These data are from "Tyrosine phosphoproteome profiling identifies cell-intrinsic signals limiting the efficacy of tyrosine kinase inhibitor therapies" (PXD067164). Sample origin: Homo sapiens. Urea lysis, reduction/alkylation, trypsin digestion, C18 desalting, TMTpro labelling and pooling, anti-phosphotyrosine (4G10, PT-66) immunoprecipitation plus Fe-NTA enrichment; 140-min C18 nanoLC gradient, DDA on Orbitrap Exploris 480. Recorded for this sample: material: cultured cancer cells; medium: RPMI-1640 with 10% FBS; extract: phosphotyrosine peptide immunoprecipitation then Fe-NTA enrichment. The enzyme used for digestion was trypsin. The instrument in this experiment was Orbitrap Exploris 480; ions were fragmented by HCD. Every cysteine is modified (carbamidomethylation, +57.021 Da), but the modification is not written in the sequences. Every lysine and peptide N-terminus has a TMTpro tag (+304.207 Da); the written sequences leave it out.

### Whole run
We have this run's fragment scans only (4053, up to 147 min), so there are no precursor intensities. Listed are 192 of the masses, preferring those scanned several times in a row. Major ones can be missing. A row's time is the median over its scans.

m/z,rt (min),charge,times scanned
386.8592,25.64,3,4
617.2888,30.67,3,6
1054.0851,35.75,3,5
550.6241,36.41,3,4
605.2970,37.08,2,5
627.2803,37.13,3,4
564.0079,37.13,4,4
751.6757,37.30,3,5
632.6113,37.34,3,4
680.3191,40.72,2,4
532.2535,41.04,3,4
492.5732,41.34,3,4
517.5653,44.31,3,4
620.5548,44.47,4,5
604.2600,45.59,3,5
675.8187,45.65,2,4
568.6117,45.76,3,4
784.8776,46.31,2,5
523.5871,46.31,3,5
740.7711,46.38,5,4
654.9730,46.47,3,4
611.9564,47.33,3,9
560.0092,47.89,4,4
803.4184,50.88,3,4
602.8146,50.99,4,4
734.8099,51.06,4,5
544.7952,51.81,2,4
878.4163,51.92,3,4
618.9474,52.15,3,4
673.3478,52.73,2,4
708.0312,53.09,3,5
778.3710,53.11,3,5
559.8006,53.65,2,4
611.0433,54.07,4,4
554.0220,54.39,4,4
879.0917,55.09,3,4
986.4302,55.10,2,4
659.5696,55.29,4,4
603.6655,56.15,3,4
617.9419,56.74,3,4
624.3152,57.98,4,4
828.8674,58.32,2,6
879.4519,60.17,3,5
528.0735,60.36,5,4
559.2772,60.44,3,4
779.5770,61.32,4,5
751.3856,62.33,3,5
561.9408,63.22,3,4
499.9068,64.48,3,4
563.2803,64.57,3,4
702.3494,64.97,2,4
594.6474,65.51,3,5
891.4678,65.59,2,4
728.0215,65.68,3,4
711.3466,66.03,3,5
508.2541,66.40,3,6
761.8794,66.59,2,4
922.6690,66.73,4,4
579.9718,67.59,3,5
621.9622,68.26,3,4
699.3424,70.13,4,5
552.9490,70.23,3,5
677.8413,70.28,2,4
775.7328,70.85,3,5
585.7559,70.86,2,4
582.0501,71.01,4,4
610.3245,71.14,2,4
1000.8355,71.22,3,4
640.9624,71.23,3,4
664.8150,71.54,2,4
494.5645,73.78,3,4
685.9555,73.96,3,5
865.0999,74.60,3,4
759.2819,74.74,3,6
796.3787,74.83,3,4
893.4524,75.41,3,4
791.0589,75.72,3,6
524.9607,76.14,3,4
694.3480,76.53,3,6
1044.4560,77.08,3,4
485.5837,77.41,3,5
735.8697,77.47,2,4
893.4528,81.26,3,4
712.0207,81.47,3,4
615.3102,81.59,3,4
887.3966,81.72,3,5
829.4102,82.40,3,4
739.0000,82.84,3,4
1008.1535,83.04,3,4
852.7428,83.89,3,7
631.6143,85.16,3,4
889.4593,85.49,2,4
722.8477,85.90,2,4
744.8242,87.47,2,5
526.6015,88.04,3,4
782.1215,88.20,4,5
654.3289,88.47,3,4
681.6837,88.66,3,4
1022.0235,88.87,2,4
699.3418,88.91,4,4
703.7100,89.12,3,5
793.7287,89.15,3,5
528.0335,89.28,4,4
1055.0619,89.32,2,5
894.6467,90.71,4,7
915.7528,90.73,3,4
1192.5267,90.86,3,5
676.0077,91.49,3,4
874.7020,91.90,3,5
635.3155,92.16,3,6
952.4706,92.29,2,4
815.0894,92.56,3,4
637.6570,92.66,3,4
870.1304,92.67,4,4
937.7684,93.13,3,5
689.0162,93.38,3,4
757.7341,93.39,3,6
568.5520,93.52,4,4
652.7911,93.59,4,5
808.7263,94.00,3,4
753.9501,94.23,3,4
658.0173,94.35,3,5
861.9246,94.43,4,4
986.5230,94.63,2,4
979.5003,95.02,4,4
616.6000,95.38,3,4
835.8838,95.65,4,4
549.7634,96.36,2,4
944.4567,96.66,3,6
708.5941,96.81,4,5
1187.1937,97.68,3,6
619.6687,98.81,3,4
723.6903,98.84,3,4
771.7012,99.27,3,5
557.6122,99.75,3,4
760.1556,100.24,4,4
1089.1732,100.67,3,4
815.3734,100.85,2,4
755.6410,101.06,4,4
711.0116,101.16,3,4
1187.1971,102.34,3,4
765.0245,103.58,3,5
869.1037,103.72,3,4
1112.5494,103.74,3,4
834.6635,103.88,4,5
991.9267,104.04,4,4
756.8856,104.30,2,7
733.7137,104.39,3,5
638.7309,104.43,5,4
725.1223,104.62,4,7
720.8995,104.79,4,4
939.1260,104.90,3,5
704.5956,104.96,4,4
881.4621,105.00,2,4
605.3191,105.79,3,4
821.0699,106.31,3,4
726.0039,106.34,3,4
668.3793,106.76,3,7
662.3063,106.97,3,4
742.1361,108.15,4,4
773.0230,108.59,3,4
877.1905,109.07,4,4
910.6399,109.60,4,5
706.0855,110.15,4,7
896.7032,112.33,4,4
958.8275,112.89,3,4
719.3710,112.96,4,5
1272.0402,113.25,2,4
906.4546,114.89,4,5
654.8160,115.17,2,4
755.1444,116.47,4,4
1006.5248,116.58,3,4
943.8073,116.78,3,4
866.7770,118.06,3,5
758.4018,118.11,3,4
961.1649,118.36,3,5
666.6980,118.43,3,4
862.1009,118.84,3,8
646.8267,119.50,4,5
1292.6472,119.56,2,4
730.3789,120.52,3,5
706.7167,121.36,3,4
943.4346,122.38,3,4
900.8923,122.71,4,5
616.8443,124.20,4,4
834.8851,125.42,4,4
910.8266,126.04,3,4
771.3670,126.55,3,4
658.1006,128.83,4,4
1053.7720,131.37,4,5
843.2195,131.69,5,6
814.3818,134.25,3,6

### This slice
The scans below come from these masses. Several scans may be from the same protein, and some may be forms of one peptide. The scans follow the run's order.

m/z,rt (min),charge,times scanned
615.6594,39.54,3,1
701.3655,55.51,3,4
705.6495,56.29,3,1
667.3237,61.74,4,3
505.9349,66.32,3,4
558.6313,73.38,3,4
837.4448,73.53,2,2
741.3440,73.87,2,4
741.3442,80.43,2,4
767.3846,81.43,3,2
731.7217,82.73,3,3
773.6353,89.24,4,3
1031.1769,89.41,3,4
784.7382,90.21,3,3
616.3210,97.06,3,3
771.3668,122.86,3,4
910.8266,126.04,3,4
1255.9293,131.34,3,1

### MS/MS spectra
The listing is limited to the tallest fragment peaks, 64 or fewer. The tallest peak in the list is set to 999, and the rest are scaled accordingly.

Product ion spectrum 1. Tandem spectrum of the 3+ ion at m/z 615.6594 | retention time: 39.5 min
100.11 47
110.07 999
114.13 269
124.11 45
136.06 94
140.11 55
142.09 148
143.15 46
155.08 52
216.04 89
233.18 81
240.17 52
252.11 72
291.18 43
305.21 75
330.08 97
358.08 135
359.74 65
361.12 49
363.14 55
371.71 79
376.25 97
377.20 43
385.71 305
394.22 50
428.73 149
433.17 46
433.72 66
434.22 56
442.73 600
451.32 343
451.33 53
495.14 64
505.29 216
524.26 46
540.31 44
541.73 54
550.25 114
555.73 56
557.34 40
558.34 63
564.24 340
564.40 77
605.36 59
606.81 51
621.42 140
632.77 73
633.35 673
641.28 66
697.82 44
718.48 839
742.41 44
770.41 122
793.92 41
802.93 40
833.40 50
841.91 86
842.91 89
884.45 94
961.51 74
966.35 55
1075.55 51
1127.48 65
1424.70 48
Possible peptides: {"AEQHNY(+79.97)PGIK": "99%"}
Source protein: Cytoskeleton-associated protein 2-like (CKAP2L, Q8IYA6)
Explained peaks:
451.32 → y(1)
564.40 → y(2)
621.42 → y(3)
718.48 → y(4)
359.74 → y(4)++
961.51 → y(5)
1075.55 → y(6)
606.81 → y(7)++
376.25 → b(1)
505.29 → b(2)
633.35 → b(3)
770.41 → b(4)
385.71 → b(4)++
884.45 → b(5)
442.73 → b(5)++
1127.48 → b(6)
564.24 → b(6)++
641.28 → b(8)++
697.82 → b(9)++
377.20 → b(4)-NH3++
433.72 → b(5)-H2O++
434.22 → b(5)-NH3++
555.73 → b(6)-NH3++
632.77 → b(8)-NH3++
605.36 → a(3)
742.41 → a(4)
155.08 → int. PG
252.11 → int. HN
330.08 → int. NY(+79.97)-CO
358.08 → int. NY(+79.97)
495.14 → int. HNY(+79.97)
110.07 → imm H
216.04 → imm Y(ph)
305.21 → whole tag

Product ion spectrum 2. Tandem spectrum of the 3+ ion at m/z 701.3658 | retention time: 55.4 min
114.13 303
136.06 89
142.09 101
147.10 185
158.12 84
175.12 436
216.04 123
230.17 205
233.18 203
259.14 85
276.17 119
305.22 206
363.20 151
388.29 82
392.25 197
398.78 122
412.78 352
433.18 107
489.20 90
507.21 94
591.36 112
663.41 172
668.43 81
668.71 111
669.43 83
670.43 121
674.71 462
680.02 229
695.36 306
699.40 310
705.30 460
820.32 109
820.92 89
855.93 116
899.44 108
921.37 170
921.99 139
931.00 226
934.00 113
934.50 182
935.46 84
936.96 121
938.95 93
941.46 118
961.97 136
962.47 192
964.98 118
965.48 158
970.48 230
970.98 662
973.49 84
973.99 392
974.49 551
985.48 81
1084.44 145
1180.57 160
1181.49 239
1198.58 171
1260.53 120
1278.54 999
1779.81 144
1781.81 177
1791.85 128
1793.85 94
Possible peptides: {"SKPPYTDY(+79.97)VSTR": "99%"}
Source protein: Serine/threonine-protein kinase ICK (CILK1, Q9UPZ9)
Explained peaks:
175.12 → y(1)
276.17 → y(2)
363.20 → y(3)
705.30 → y(5)
820.32 → y(6)
921.37 → y(7)
1084.44 → y(8)
1181.49 → y(9)
1278.54 → y(10)
855.93 → y(11)++
392.25 → b(1)
412.78 → b(2)++
591.36 → b(5)++
699.40 → b(7)++
820.92 → b(8)++
259.14 → y(2)-NH3
1260.53 → y(10)-H2O
668.71 → parent-H3PO4+++
695.36 → parent-H2O+++
216.04 → imm Y(ph)
305.22 → whole tag

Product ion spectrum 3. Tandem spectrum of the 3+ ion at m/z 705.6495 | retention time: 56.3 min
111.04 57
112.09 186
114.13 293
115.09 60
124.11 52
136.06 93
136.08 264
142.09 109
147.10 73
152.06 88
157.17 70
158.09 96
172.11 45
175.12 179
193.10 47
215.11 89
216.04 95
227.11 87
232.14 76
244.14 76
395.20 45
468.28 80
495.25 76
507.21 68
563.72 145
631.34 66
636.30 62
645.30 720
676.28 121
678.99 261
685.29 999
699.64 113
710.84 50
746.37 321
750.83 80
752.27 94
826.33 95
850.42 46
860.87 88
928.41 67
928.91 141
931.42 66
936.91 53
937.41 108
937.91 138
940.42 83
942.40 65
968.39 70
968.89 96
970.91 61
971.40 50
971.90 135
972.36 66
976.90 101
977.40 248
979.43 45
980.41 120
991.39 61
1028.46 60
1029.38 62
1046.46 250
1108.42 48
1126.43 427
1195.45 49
Possible peptides: {"YYDSRPGGYGY(+79.97)GYGR": "90%", "YYDSRPGGY(+79.97)GYGYGR": "5%"}
Source protein: RNA-binding protein 3 (RBM3, P98179)
Explained peaks for the leading candidate:
175.12 → y(1)
232.14 → y(2)
395.20 → y(3)
752.27 → y(6)
972.36 → y(8)
1029.38 → y(9)
1126.43 → y(10)
563.72 → y(10)++
685.29 → y(12)++
468.28 → b(1)
631.34 → b(2)
746.37 → b(3)
495.25 → b(5)++
710.84 → b(10)++
860.87 → b(12)++
942.40 → b(13)++
970.91 → b(14)++
158.09 → y(1)-NH3
215.11 → y(2)-NH3
676.28 → y(12)-H2O++
699.64 → parent-H2O+++
244.14 → int. SR
112.09 → imm R-NH3
136.08 → imm Y
216.04 → imm Y(ph)

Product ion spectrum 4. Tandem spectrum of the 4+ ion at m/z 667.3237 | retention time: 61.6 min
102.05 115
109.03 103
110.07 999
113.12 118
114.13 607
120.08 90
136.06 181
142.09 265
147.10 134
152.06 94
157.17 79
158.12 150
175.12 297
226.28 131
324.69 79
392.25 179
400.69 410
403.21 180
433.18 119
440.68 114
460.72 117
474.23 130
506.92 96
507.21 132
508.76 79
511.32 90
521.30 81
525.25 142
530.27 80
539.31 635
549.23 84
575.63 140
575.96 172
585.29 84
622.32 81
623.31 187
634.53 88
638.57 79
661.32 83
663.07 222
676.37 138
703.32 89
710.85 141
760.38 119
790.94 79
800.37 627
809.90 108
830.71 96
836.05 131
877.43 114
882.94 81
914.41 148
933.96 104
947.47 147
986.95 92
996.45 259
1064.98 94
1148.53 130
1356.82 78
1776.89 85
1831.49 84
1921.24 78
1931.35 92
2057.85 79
Possible peptides: {"SFHEDEVDRVPHNPY(+79.97)ATLR": "99%"}
Source protein: FERM domain-containing protein 4B (FRMD4B, Q9Y2L6)
Explained peaks:
175.12 → y(1)
703.32 → y(5)
800.37 → y(6)
400.69 → y(6)++
914.41 → y(7)
1148.53 → y(9)
392.25 → b(1)
539.31 → b(2)
676.37 → b(3)
403.21 → b(4)++
460.72 → b(5)++
525.25 → b(6)++
506.92 → b(10)+++
933.96 → b(13)++
986.95 → y(16)-H2O++
521.30 → b(2)-H2O
511.32 → a(2)
663.07 → parent-NH3++++
102.05 → imm E
110.07 → imm H
120.08 → imm F

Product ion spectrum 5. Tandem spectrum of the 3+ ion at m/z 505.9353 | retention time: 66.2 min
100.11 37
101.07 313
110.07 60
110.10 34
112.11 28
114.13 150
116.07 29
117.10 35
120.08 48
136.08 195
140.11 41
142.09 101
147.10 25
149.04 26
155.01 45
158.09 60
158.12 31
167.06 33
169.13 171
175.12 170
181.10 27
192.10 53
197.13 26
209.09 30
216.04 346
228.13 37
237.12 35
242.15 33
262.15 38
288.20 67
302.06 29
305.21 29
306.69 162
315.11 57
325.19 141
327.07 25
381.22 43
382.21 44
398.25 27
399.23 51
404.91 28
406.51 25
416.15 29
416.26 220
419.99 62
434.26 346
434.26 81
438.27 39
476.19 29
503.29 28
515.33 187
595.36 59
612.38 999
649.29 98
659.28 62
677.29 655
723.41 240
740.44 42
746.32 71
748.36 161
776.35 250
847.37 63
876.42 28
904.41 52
Possible peptides: {"EY(+79.97)VQPVQLR": "99%"}
Source protein: Son of sevenless homolog 2 (SOS2, Q07890)
Explained peaks:
175.12 → y(1)
288.20 → y(2)
416.26 → y(3)
515.33 → y(4)
612.38 → y(5)
306.69 → y(5)++
740.44 → y(6)
434.26 → b(1)
677.29 → b(2)
776.35 → b(3)
904.41 → b(4)
158.09 → y(1)-NH3
398.25 → y(3)-H2O
399.23 → y(3)-NH3
595.36 → y(5)-NH3
723.41 → y(6)-NH3
659.28 → b(2)-H2O
649.29 → a(2)
748.36 → a(3)
876.42 → a(4)
169.13 → int. PV-CO
197.13 → int. PV
228.13 → int. VQ
242.15 → int. QL
325.19 → int. VQP
438.27 → int. PVQL
101.07 → imm Q
136.08 → imm Y
216.04 → imm Y(ph)
305.21 → whole tag

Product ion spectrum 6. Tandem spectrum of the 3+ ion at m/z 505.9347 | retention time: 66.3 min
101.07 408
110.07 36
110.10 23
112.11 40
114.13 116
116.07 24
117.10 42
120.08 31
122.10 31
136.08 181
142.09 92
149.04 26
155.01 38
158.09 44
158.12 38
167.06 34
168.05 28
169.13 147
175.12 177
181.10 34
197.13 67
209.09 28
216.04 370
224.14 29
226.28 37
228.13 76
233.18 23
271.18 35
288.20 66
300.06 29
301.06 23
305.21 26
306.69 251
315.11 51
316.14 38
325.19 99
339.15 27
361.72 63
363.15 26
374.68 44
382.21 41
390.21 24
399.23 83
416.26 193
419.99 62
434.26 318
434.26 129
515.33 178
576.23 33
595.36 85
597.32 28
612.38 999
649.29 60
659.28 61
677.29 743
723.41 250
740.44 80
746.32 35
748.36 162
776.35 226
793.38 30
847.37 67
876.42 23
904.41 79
Same precursor as scan 5 and at about the same time. Recurring here: that scan's b(4), y(1), y(2), y(3), y(4), y(5), y(5)++ and y(6).
Possible peptides: {"EY(+79.97)VQPVQLR": "99%"}
Source protein: Son of sevenless homolog 2 (SOS2, Q07890)
Explained peaks:
175.12 → y(1)
288.20 → y(2)
416.26 → y(3)
515.33 → y(4)
612.38 → y(5)
306.69 → y(5)++
740.44 → y(6)
434.26 → b(1)
677.29 → b(2)
776.35 → b(3)
904.41 → b(4)
158.09 → y(1)-NH3
271.18 → y(2)-NH3
399.23 → y(3)-NH3
595.36 → y(5)-NH3
723.41 → y(6)-NH3
659.28 → b(2)-H2O
649.29 → a(2)
748.36 → a(3)
876.42 → a(4)
169.13 → int. PV-CO
197.13 → int. PV
228.13 → int. VQ
325.19 → int. VQP
101.07 → imm Q
136.08 → imm Y
216.04 → imm Y(ph)
305.21 → whole tag

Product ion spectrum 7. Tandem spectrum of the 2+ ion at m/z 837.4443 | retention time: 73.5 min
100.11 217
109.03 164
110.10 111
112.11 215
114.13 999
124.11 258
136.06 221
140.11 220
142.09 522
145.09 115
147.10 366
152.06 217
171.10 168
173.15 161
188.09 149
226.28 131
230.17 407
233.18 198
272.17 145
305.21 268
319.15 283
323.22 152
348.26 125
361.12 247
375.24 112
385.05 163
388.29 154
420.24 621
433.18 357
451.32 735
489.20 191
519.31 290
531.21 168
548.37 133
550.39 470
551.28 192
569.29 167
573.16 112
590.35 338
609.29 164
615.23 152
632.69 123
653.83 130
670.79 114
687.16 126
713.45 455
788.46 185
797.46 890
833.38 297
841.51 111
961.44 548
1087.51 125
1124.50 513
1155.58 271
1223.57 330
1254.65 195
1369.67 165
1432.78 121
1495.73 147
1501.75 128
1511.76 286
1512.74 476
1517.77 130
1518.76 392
Possible peptides: {"DVAY(+79.97)QYVK": "99%"}
Source protein: Single-stranded DNA-binding protein, mitochondrial (SSBP1, Q04837)
Explained peaks:
451.32 → y(1)
550.39 → y(2)
713.45 → y(3)
841.51 → y(4)
1155.58 → y(6)
1254.65 → y(7)
420.24 → b(1)
519.31 → b(2)
590.35 → b(3)
833.38 → b(4)
961.44 → b(5)
1124.50 → b(6)
1223.57 → b(7)
788.46 → parent-H3PO4++
305.21 → whole tag

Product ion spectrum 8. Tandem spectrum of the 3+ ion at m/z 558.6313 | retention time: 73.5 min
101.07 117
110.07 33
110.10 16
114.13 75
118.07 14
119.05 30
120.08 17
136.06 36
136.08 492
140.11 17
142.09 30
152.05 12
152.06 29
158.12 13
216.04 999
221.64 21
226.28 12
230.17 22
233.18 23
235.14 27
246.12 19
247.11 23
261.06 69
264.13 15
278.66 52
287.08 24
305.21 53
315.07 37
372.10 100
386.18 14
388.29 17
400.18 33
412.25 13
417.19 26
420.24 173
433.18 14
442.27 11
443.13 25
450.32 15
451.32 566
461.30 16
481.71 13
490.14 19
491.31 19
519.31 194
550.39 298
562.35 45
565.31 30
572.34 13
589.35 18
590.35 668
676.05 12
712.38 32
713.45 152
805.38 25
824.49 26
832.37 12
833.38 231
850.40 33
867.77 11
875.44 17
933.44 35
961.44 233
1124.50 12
The same neutral mass as scan 7, at another charge and at about the same time. Recurring here: that scan's b(2), b(3), b(4), b(5), b(6), y(1), y(2) and y(3).
Possible peptides: {"DVAY(+79.97)QYVK": "99%"}
Source protein: Single-stranded DNA-binding protein, mitochondrial (SSBP1, Q04837)
Explained peaks:
451.32 → y(1)
550.39 → y(2)
713.45 → y(3)
420.24 → b(1)
519.31 → b(2)
590.35 → b(3)
833.38 → b(4)
961.44 → b(5)
1124.50 → b(6)
824.49 → y(4)-NH3
572.34 → b(3)-H2O
491.31 → a(2)
562.35 → a(3)
805.38 → a(4)
933.44 → a(5)
287.08 → int. AY(+79.97)-CO
315.07 → int. AY(+79.97)
372.10 → int. Y(+79.97)Q
443.13 → int. AY(+79.97)Q
101.07 → imm Q
136.08 → imm Y
216.04 → imm Y(ph)
305.21 → whole tag

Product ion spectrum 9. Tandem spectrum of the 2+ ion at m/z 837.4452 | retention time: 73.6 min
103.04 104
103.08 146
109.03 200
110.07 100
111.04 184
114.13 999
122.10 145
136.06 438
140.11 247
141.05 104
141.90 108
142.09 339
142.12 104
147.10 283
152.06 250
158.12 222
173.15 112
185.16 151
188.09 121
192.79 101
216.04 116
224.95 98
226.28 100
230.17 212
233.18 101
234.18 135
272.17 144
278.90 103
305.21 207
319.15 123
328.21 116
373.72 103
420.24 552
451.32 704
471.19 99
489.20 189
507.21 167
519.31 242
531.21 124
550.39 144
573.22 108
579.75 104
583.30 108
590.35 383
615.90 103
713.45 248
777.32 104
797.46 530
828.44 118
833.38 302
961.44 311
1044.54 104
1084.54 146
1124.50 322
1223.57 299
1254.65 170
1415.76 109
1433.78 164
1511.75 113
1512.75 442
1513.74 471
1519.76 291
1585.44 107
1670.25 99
The same precursor as scan 7 and at about the same time. The peaks in common include that scan's b(4), b(5), b(6), b(7), y(1), y(2), y(3) and y(7).
Possible peptides: {"DVAY(+79.97)QYVK": "99%"}
Source protein: Single-stranded DNA-binding protein, mitochondrial (SSBP1, Q04837)
Explained peaks:
451.32 → y(1)
550.39 → y(2)
713.45 → y(3)
1084.54 → y(5)
1254.65 → y(7)
420.24 → b(1)
519.31 → b(2)
590.35 → b(3)
833.38 → b(4)
961.44 → b(5)
1124.50 → b(6)
1223.57 → b(7)
828.44 → parent-H2O++
216.04 → imm Y(ph)
305.21 → whole tag

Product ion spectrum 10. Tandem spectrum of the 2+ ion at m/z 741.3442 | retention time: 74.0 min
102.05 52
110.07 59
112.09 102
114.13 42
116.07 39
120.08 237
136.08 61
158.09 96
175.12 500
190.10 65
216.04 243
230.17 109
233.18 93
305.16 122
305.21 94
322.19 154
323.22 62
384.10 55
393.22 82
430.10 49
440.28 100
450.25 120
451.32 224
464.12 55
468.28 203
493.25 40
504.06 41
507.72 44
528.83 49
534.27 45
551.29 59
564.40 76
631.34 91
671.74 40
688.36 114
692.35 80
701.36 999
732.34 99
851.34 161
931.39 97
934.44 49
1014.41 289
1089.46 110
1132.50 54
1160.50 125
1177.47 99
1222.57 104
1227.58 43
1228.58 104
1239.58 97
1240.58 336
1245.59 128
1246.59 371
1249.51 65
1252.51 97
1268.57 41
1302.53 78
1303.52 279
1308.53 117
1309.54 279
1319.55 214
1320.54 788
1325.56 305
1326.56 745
Possible peptides: {"YYGY(+79.97)TGAFR": "99%"}
Source protein: Lactotransferrin (LTF, P02788) (or a close relative)
Explained peaks:
175.12 → y(1)
322.19 → y(2)
393.22 → y(3)
450.25 → y(4)
551.29 → y(5)
851.34 → y(7)
1014.41 → y(8)
468.28 → b(1)
631.34 → b(2)
688.36 → b(3)
931.39 → b(4)
1089.46 → b(6)
1160.50 → b(7)
158.09 → y(1)-NH3
305.16 → y(2)-NH3
534.27 → y(5)-NH3
440.28 → a(1)
1132.50 → a(7)
692.35 → parent-H3PO4++
732.34 → parent-H2O++
464.12 → int. YGY(+79.97)
112.09 → imm R-NH3
120.08 → imm F
136.08 → imm Y
216.04 → imm Y(ph)
305.21 → whole tag

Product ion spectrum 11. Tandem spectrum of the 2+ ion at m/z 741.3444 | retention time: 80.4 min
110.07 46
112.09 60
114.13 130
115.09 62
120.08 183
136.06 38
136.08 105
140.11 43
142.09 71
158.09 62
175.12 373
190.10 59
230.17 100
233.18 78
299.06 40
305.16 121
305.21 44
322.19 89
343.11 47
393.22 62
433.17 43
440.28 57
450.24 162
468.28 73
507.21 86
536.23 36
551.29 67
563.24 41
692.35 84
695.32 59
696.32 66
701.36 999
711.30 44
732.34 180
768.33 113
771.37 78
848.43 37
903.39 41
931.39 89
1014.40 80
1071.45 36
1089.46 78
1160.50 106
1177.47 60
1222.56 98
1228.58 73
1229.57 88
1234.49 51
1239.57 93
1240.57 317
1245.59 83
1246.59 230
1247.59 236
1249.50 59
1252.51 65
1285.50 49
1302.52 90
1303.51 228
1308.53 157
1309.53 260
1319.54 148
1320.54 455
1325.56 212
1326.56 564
Same precursor as scan 10, but 6 min later. A modification may sit on another residue here, which would move the fragments between the two sites. The peaks in common include scan 10's b(6), b(7), y(1), y(2), y(3), y(4), y(5) and y(8).
Possible peptides: {"YY(+79.97)GYTGAFR": "99%"}
Source protein: Lactotransferrin (LTF, P02788) (or a close relative)
Explained peaks:
175.12 → y(1)
322.19 → y(2)
393.22 → y(3)
450.24 → y(4)
551.29 → y(5)
771.37 → y(7)
1014.40 → y(8)
468.28 → b(1)
711.30 → b(2)
768.33 → b(3)
931.39 → b(4)
1089.46 → b(6)
1160.50 → b(7)
158.09 → y(1)-NH3
305.16 → y(2)-NH3
1071.45 → b(6)-H2O
440.28 → a(1)
903.39 → a(4)
692.35 → parent-H3PO4++
732.34 → parent-H2O++
112.09 → imm R-NH3
120.08 → imm F
136.08 → imm Y
305.21 → whole tag

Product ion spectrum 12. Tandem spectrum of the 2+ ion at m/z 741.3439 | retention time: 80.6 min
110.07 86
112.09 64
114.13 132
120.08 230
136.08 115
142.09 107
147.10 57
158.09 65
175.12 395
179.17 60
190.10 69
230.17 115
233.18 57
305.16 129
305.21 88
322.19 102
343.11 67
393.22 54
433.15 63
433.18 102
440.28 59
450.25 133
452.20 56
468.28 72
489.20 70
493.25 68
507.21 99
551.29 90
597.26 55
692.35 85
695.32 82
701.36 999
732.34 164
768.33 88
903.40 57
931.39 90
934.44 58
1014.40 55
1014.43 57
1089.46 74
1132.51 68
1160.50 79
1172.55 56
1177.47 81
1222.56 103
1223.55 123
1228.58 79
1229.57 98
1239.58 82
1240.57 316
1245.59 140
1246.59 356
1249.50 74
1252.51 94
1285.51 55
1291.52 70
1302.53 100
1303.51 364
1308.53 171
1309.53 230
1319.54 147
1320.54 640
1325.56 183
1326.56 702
Same precursor as scan 10, but 7 min later. A modification may sit on another residue here, which would move the fragments between the two sites. Recurring here: scan 10's b(6), b(7), y(1), y(2), y(3), y(4), y(5) and y(8).
Possible peptides: {"YY(+79.97)GYTGAFR": "95%"}
Source protein: Lactotransferrin (LTF, P02788) (or a close relative)
Explained peaks:
175.12 → y(1)
322.19 → y(2)
393.22 → y(3)
450.25 → y(4)
551.29 → y(5)
1014.40 → y(8)
468.28 → b(1)
768.33 → b(3)
931.39 → b(4)
1089.46 → b(6)
1160.50 → b(7)
158.09 → y(1)-NH3
305.16 → y(2)-NH3
1014.43 → b(5)-H2O
440.28 → a(1)
903.40 → a(4)
1132.51 → a(7)
692.35 → parent-H3PO4++
732.34 → parent-H2O++
112.09 → imm R-NH3
120.08 → imm F
136.08 → imm Y
305.21 → whole tag

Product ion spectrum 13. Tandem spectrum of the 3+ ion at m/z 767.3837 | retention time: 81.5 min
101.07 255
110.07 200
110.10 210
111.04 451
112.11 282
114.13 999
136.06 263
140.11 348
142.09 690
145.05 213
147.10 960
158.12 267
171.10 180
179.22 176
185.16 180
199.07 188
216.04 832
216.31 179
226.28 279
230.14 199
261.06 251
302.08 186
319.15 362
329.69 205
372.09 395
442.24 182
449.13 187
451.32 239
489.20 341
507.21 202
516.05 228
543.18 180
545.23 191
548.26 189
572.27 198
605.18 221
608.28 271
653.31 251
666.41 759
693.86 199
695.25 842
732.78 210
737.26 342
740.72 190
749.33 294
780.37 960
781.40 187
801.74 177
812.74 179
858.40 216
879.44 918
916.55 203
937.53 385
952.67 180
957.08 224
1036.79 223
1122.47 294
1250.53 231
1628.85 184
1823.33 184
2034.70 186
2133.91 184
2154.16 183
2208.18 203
Possible peptides: {"SGDSEVY(+79.97)QLGDVSQK": "99%"}
Source protein: Single-stranded DNA-binding protein, mitochondrial (SSBP1, Q04837)
Explained peaks:
451.32 → y(1)
666.41 → y(3)
937.53 → y(6)
780.37 → b(5)
879.44 → b(6)
1122.47 → b(7)
1250.53 → b(8)
101.07 → imm Q
216.04 → imm Y(ph)

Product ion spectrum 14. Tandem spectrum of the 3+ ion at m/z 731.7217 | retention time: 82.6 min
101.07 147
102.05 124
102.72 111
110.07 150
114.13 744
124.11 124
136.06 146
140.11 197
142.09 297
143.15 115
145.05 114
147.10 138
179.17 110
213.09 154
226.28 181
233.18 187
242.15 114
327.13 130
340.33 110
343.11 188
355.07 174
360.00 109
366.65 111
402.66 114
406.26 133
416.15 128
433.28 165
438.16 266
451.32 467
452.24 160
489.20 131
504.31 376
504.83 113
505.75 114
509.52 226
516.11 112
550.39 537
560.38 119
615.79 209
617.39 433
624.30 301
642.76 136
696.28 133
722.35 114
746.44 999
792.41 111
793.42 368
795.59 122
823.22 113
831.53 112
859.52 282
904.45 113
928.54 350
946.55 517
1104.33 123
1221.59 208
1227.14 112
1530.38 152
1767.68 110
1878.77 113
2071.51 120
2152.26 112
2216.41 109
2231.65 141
Possible peptides: {"QAIELSPDNQY(+79.97)VK": "99%"}
Source protein: Interferon-induced protein with tetratricopeptide repeats 3 (IFIT3, O14879)
Explained peaks:
451.32 → y(1)
550.39 → y(2)
793.42 → y(3)
624.30 → y(7)++
504.31 → b(2)
617.39 → b(3)
746.44 → b(4)
859.52 → b(5)
946.55 → b(6)
904.45 → y(4)-NH3
615.79 → y(7)-NH3++
928.54 → b(6)-H2O
831.53 → a(5)
327.13 → int. PDN
101.07 → imm Q
102.05 → imm E

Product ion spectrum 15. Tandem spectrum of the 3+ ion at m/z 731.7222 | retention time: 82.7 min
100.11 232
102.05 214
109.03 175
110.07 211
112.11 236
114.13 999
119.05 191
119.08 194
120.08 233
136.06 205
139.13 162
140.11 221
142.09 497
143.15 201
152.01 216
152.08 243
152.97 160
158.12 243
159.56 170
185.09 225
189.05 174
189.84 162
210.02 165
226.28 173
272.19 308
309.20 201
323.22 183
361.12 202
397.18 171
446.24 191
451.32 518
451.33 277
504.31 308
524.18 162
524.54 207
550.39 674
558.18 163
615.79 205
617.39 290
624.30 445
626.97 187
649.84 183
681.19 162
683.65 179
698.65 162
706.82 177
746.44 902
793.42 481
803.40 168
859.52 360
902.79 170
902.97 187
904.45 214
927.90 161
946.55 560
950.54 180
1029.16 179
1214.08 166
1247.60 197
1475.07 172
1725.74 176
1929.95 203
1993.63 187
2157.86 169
The same precursor as scan 14 and at about the same time. Shared peaks include scan 14's b(3), b(4), b(5), b(6), y(1), y(2), y(3) and y(7)++.
Possible peptides: {"QAIELSPDNQY(+79.97)VK": "99%"}
Source protein: Interferon-induced protein with tetratricopeptide repeats 3 (IFIT3, O14879)
Explained peaks:
451.32 → y(1)
550.39 → y(2)
793.42 → y(3)
1247.60 → y(7)
624.30 → y(7)++
504.31 → b(2)
617.39 → b(3)
746.44 → b(4)
859.52 → b(5)
946.55 → b(6)
904.45 → y(4)-NH3
615.79 → y(7)-NH3++
102.05 → imm E

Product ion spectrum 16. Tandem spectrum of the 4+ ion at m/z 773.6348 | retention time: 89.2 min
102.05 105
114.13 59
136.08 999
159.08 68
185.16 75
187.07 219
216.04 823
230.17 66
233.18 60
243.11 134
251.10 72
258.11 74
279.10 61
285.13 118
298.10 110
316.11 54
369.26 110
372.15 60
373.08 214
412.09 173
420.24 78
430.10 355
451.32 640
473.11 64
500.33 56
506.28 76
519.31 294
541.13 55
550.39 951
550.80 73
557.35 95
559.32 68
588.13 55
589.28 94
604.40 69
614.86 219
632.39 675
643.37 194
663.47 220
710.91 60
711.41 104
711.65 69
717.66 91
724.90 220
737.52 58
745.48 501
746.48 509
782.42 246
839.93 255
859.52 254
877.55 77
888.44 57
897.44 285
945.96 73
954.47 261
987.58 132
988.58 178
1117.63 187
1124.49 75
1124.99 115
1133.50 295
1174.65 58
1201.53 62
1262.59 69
Possible peptides: {"KVYNDGYDDDNY(+79.97)DYIVK": "80%", "KVYNDGYDDDNYDY(+79.97)IVK": "15%"}
Source protein: Dual specificity tyrosine-phosphorylation-regulated kinase 1A (DYRK1A, Q13627)
Explained peaks for the leading candidate:
451.32 → y(1)
550.39 → y(2)
663.47 → y(3)
737.52 → b(1)
369.26 → b(1)++
500.33 → b(3)++
557.35 → b(4)++
614.86 → b(5)++
643.37 → b(6)++
724.90 → b(7)++
782.42 → b(8)++
839.93 → b(9)++
897.44 → b(10)++
954.47 → b(11)++
1133.50 → b(13)++
888.44 → b(10)-H2O++
945.96 → b(11)-NH3++
1124.49 → b(13)-H2O++
1124.99 → b(13)-NH3++
251.10 → int. YD-CO
279.10 → int. YD
473.11 → int. DNY(+79.97)
588.13 → int. DDNY(+79.97)
136.08 → imm Y
216.04 → imm Y(ph)

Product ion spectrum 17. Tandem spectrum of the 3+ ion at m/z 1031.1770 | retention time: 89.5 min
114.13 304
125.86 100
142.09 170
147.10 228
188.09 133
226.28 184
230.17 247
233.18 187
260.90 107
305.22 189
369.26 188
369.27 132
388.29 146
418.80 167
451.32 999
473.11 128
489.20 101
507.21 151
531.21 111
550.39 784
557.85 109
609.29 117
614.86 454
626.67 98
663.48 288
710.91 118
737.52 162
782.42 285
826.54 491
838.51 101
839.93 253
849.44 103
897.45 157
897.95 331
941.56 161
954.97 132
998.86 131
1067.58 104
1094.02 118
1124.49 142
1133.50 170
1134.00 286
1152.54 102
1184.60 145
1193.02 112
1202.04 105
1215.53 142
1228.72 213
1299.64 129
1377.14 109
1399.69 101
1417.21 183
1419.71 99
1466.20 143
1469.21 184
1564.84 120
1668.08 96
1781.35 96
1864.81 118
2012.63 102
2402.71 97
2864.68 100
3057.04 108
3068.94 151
Possible peptides: {"KVYNDGYDDDNY(+79.97)DYIVK": "99%"}
Source protein: Dual specificity tyrosine-phosphorylation-regulated kinase 1A (DYRK1A, Q13627)
Explained peaks:
451.32 → y(1)
550.39 → y(2)
663.48 → y(3)
826.54 → y(4)
941.56 → y(5)
1184.60 → y(6)
737.52 → b(1)
369.26 → b(1)++
418.80 → b(2)++
1228.72 → b(5)
614.86 → b(5)++
782.42 → b(8)++
839.93 → b(9)++
897.45 → b(10)++
1133.50 → b(13)++
1124.49 → b(13)-H2O++
473.11 → int. DNY(+79.97)
305.22 → whole tag
897.95 → b(10)++ isotope
1134.00 → b(13)++ isotope

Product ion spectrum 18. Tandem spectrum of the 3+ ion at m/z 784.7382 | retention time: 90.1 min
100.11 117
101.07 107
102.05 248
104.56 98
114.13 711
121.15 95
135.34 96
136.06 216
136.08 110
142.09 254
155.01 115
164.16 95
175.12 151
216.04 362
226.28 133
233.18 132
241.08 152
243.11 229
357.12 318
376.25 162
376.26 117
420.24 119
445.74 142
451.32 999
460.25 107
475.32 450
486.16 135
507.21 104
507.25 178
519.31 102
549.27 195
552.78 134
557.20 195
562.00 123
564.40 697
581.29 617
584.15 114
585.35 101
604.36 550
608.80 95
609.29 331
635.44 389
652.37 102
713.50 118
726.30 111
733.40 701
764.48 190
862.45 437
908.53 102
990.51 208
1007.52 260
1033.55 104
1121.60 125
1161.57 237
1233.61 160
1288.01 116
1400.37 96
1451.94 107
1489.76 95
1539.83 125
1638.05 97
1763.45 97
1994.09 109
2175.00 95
Possible peptides: {"AVEEEQNGALY(+79.97)EAIK": "99%"}
Source protein: F-box only protein 9 (FBXO9, Q9UK97)
Explained peaks:
451.32 → y(1)
564.40 → y(2)
635.44 → y(3)
764.48 → y(4)
1007.52 → y(5)
376.25 → b(1)
475.32 → b(2)
604.36 → b(3)
733.40 → b(4)
862.45 → b(5)
990.51 → b(6)
1161.57 → b(8)
243.11 → int. NGA
486.16 → int. LY(+79.97)E
557.20 → int. ALY(+79.97)E
101.07 → imm Q
102.05 → imm E
136.08 → imm Y
216.04 → imm Y(ph)

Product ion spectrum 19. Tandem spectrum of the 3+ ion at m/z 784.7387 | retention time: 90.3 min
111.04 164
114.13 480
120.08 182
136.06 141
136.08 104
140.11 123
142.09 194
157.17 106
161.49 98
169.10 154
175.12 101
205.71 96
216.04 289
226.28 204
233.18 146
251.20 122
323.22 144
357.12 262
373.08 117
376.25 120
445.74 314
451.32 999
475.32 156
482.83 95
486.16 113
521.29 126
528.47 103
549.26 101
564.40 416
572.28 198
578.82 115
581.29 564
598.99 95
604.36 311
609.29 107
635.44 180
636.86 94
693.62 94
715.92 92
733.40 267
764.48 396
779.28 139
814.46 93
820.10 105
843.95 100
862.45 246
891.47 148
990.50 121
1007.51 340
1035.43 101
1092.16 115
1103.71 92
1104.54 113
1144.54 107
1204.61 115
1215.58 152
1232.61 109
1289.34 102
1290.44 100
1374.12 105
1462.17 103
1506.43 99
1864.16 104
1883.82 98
The same precursor as scan 18 and at about the same time. Recurring here: that scan's b(4), b(5), b(6), y(1), y(2), y(3), y(4) and y(5).
Possible peptides: {"AVEEEQNGALY(+79.97)EAIK": "99%"}
Source protein: F-box only protein 9 (FBXO9, Q9UK97)
Explained peaks:
451.32 → y(1)
564.40 → y(2)
635.44 → y(3)
764.48 → y(4)
1007.51 → y(5)
376.25 → b(1)
475.32 → b(2)
604.36 → b(3)
733.40 → b(4)
862.45 → b(5)
990.50 → b(6)
1104.54 → b(7)
1232.61 → b(9)
1144.54 → b(8)-NH3
1215.58 → b(9)-NH3
1204.61 → a(9)
486.16 → int. LY(+79.97)E
136.08 → imm Y
216.04 → imm Y(ph)

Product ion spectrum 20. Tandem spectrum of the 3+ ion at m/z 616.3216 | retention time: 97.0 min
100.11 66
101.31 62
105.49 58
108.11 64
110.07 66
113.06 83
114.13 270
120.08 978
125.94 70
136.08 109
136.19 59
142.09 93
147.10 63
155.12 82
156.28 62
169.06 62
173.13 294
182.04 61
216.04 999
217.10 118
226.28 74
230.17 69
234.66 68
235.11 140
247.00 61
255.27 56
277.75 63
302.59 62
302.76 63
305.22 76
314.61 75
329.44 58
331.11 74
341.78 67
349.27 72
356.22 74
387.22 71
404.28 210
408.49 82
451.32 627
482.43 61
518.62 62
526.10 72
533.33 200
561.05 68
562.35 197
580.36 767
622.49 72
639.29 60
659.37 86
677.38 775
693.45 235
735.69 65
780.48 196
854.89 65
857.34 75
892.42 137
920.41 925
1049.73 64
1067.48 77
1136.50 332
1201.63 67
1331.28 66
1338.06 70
Possible peptides: {"VESGY(+79.97)FSLEK": "99%"}
Source protein: Myosin phosphatase Rho-interacting protein (MPRIP, Q6WCQ1)
Explained peaks:
451.32 → y(1)
580.36 → y(2)
693.45 → y(3)
780.48 → y(4)
404.28 → b(1)
533.33 → b(2)
677.38 → b(4)
920.41 → b(5)
1067.48 → b(6)
562.35 → y(2)-H2O
659.37 → b(4)-H2O
1136.50 → b(7)-H2O
892.42 → a(5)
217.10 → int. FS-H2O
235.11 → int. FS
120.08 → imm F
136.08 → imm Y
216.04 → imm Y(ph)
305.22 → whole tag

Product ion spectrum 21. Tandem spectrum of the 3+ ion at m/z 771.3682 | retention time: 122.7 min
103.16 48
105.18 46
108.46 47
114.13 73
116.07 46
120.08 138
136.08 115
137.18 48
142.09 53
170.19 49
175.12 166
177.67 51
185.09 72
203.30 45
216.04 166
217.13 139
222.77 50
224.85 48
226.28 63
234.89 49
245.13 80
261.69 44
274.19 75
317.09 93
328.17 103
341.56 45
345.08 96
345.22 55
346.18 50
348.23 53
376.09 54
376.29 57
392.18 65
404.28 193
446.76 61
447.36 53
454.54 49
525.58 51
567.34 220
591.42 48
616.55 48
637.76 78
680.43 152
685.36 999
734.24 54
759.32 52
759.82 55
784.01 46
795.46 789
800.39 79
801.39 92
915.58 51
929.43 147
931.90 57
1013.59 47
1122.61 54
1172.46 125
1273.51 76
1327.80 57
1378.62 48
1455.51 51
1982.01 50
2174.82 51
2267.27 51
Possible peptides: {"VYIDPFTY(+79.97)EDPNEAVR": "99%"}
Source protein: Ephrin type-B receptor 4 (EPHB4, P54760) (or a close relative)
Explained peaks:
175.12 → y(1)
274.19 → y(2)
345.22 → y(3)
685.36 → y(6)
800.39 → y(7)
929.43 → y(8)
1172.46 → y(9)
1273.51 → y(10)
759.32 → y(12)++
404.28 → b(1)
567.34 → b(2)
680.43 → b(3)
795.46 → b(4)
392.18 → y(7)-NH3++
1122.61 → b(7)-H2O
376.29 → a(1)
217.13 → int. PF-CO
245.13 → int. PF
317.09 → int. TY(+79.97)-CO
328.17 → int. PFT-H2O
345.08 → int. TY(+79.97)
346.18 → int. PFT
120.08 → imm F
136.08 → imm Y
216.04 → imm Y(ph)
759.82 → y(12)++ isotope

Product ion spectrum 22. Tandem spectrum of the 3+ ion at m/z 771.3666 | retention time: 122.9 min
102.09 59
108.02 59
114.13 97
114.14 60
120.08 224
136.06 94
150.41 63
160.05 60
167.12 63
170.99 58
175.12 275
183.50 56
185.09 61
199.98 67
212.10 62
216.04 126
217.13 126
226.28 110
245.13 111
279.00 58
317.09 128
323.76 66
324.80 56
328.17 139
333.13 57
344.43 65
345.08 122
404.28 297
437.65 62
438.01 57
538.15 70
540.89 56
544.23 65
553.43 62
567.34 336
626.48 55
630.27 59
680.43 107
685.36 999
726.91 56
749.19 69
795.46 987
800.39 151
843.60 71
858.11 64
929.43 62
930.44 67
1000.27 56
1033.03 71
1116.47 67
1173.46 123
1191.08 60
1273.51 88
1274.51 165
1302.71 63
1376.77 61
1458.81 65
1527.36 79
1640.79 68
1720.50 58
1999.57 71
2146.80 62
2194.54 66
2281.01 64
The same precursor as scan 21 and at about the same time. The peaks in common include scan 21's b(2), b(3), b(4), y(1), y(6), y(7), y(8) and y(10).
Possible peptides: {"VYIDPFTY(+79.97)EDPNEAVR": "95%", "VYIDPFT(+79.97)YEDPNEAVR": "5%"}
Source protein: Ephrin type-B receptor 4 (EPHB4, P54760) (or a close relative)
Explained peaks for the leading candidate:
175.12 → y(1)
685.36 → y(6)
800.39 → y(7)
929.43 → y(8)
1273.51 → y(10)
404.28 → b(1)
567.34 → b(2)
680.43 → b(3)
795.46 → b(4)
212.10 → int. PN
217.13 → int. PF-CO
245.13 → int. PF
317.09 → int. TY(+79.97)-CO
345.08 → int. TY(+79.97)
120.08 → imm F
216.04 → imm Y(ph)
930.44 → y(8) isotope

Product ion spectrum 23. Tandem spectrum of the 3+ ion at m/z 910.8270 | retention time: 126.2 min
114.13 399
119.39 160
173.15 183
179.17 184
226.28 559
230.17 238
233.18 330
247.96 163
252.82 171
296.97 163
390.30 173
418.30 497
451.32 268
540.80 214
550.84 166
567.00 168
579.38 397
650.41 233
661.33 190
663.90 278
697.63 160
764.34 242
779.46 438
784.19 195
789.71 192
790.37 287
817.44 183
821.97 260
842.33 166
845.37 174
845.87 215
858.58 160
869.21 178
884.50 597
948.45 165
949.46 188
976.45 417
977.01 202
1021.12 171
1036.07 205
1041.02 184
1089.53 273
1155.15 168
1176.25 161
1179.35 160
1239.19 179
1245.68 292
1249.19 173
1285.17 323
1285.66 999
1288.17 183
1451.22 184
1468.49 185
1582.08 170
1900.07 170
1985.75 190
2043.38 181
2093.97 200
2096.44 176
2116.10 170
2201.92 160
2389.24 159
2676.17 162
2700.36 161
Possible peptides: {"LY(+79.97)EWISIDKDEAGAK": "99%"}
Source protein: Phosphatidylinositol 3,4,5-trisphosphate 5-phosphatase 2 (INPPL1, O15357)
Explained peaks:
451.32 → y(1)
579.38 → y(3)
650.41 → y(4)
779.46 → y(5)
663.90 → y(7)++
418.30 → b(1)
661.33 → b(2)
790.37 → b(3)
976.45 → b(4)
1089.53 → b(5)
1041.02 → b(11)++
390.30 → a(1)
948.45 → a(4)
949.46 → a(4) isotope

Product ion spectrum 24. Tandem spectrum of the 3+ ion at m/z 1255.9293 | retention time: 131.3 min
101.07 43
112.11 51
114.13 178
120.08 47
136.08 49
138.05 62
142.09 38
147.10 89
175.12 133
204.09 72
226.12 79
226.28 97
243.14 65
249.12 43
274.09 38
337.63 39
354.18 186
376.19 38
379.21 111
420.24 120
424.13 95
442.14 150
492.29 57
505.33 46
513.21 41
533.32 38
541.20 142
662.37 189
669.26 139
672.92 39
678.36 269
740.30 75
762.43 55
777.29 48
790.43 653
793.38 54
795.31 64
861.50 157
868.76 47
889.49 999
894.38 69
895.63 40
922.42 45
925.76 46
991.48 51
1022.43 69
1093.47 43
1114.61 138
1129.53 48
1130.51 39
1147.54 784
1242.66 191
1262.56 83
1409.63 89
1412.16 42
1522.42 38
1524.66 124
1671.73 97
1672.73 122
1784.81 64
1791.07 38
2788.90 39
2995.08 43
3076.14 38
Possible peptides: {"DIEQVPQQPTY(+79.97)VQALFDFDPQEDGELGFR": "90%", "DIEQVPQQPT(+79.97)YVQALFDFDPQEDGELGFR": "5%"}
Source protein: Growth factor receptor-bound protein 2 (GRB2, P62993)
Explained peaks for the leading candidate:
175.12 → y(1)
379.21 → y(3)
492.29 → y(4)
678.36 → y(6)
793.38 → y(7)
922.42 → y(8)
1147.54 → y(10)
1262.56 → y(11)
1409.63 → y(12)
1524.66 → y(13)
1671.73 → y(14)
1784.81 → y(15)
420.24 → b(1)
533.32 → b(2)
662.37 → b(3)
790.43 → b(4)
889.49 → b(5)
1114.61 → b(7)
1242.66 → b(8)
1129.53 → y(10)-H2O
1130.51 → y(10)-NH3
505.33 → a(2)
762.43 → a(4)
861.50 → a(5)
226.12 → int. PQ
354.18 → int. PQQ
376.19 → int. LFD
424.13 → int. PTY(+79.97)-H2O
442.14 → int. PTY(+79.97)
541.20 → int. PTY(+79.97)V
669.26 → int. PTY(+79.97)VQ
740.30 → int. PTY(+79.97)VQA
795.31 → int. PQQPTY(+79.97)
101.07 → imm Q
120.08 → imm F
136.08 → imm Y
1672.73 → y(14) isotope

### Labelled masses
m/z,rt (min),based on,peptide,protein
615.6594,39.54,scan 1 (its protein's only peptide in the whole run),AEQHNY(+79.97)PGIK,CKAP2L (rests on one peptide)
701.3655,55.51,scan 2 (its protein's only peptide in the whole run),SKPPYTDY(+79.97)VSTR,CILK1 (rests on one peptide)
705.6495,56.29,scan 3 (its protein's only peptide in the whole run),YYDSRPGGYGY(+79.97)GYGR (site uncertain),RBM3 (rests on one peptide)
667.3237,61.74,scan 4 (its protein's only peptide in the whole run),SFHEDEVDRVPHNPY(+79.97)ATLR,FRMD4B (rests on one peptide)
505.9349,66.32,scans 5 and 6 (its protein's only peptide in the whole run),EY(+79.97)VQPVQLR,SOS2 (rests on one peptide)
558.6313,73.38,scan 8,DVAY(+79.97)QYVK,SSBP1
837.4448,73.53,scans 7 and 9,DVAY(+79.97)QYVK,SSBP1
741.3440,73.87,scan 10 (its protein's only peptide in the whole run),YYGY(+79.97)TGAFR,LTF (or a close relative) (rests on one peptide)
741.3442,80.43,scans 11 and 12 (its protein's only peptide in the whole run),YY(+79.97)GYTGAFR,LTF (or a close relative) (rests on one peptide)
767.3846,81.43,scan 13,SGDSEVY(+79.97)QLGDVSQK,SSBP1
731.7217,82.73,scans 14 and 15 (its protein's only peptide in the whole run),QAIELSPDNQY(+79.97)VK,IFIT3 (rests on one peptide)
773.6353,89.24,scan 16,KVYNDGYDDDNY(+79.97)DYIVK (site uncertain),DYRK1A
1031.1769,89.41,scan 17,KVYNDGYDDDNY(+79.97)DYIVK,DYRK1A
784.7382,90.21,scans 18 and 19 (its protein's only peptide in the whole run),AVEEEQNGALY(+79.97)EAIK,FBXO9 (rests on one peptide)
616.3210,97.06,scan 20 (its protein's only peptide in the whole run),VESGY(+79.97)FSLEK,MPRIP (rests on one peptide)
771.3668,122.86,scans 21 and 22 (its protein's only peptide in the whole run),VYIDPFTY(+79.97)EDPNEAVR,EPHB4 (or a close relative) (rests on one peptide)
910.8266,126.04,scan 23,LY(+79.97)EWISIDKDEAGAK,INPPL1
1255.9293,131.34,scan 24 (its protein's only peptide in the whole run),DIEQVPQQPTY(+79.97)VQALFDFDPQEDGELGFR (site uncertain),GRB2 (rests on one peptide)

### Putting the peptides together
- Scans 7, 8, 9 and 13: 2 peptides of Single-stranded DNA-binding protein, mitochondrial (SSBP1, Q04837). These scans cover residues 67-81 and 96-103 of its 148 residues.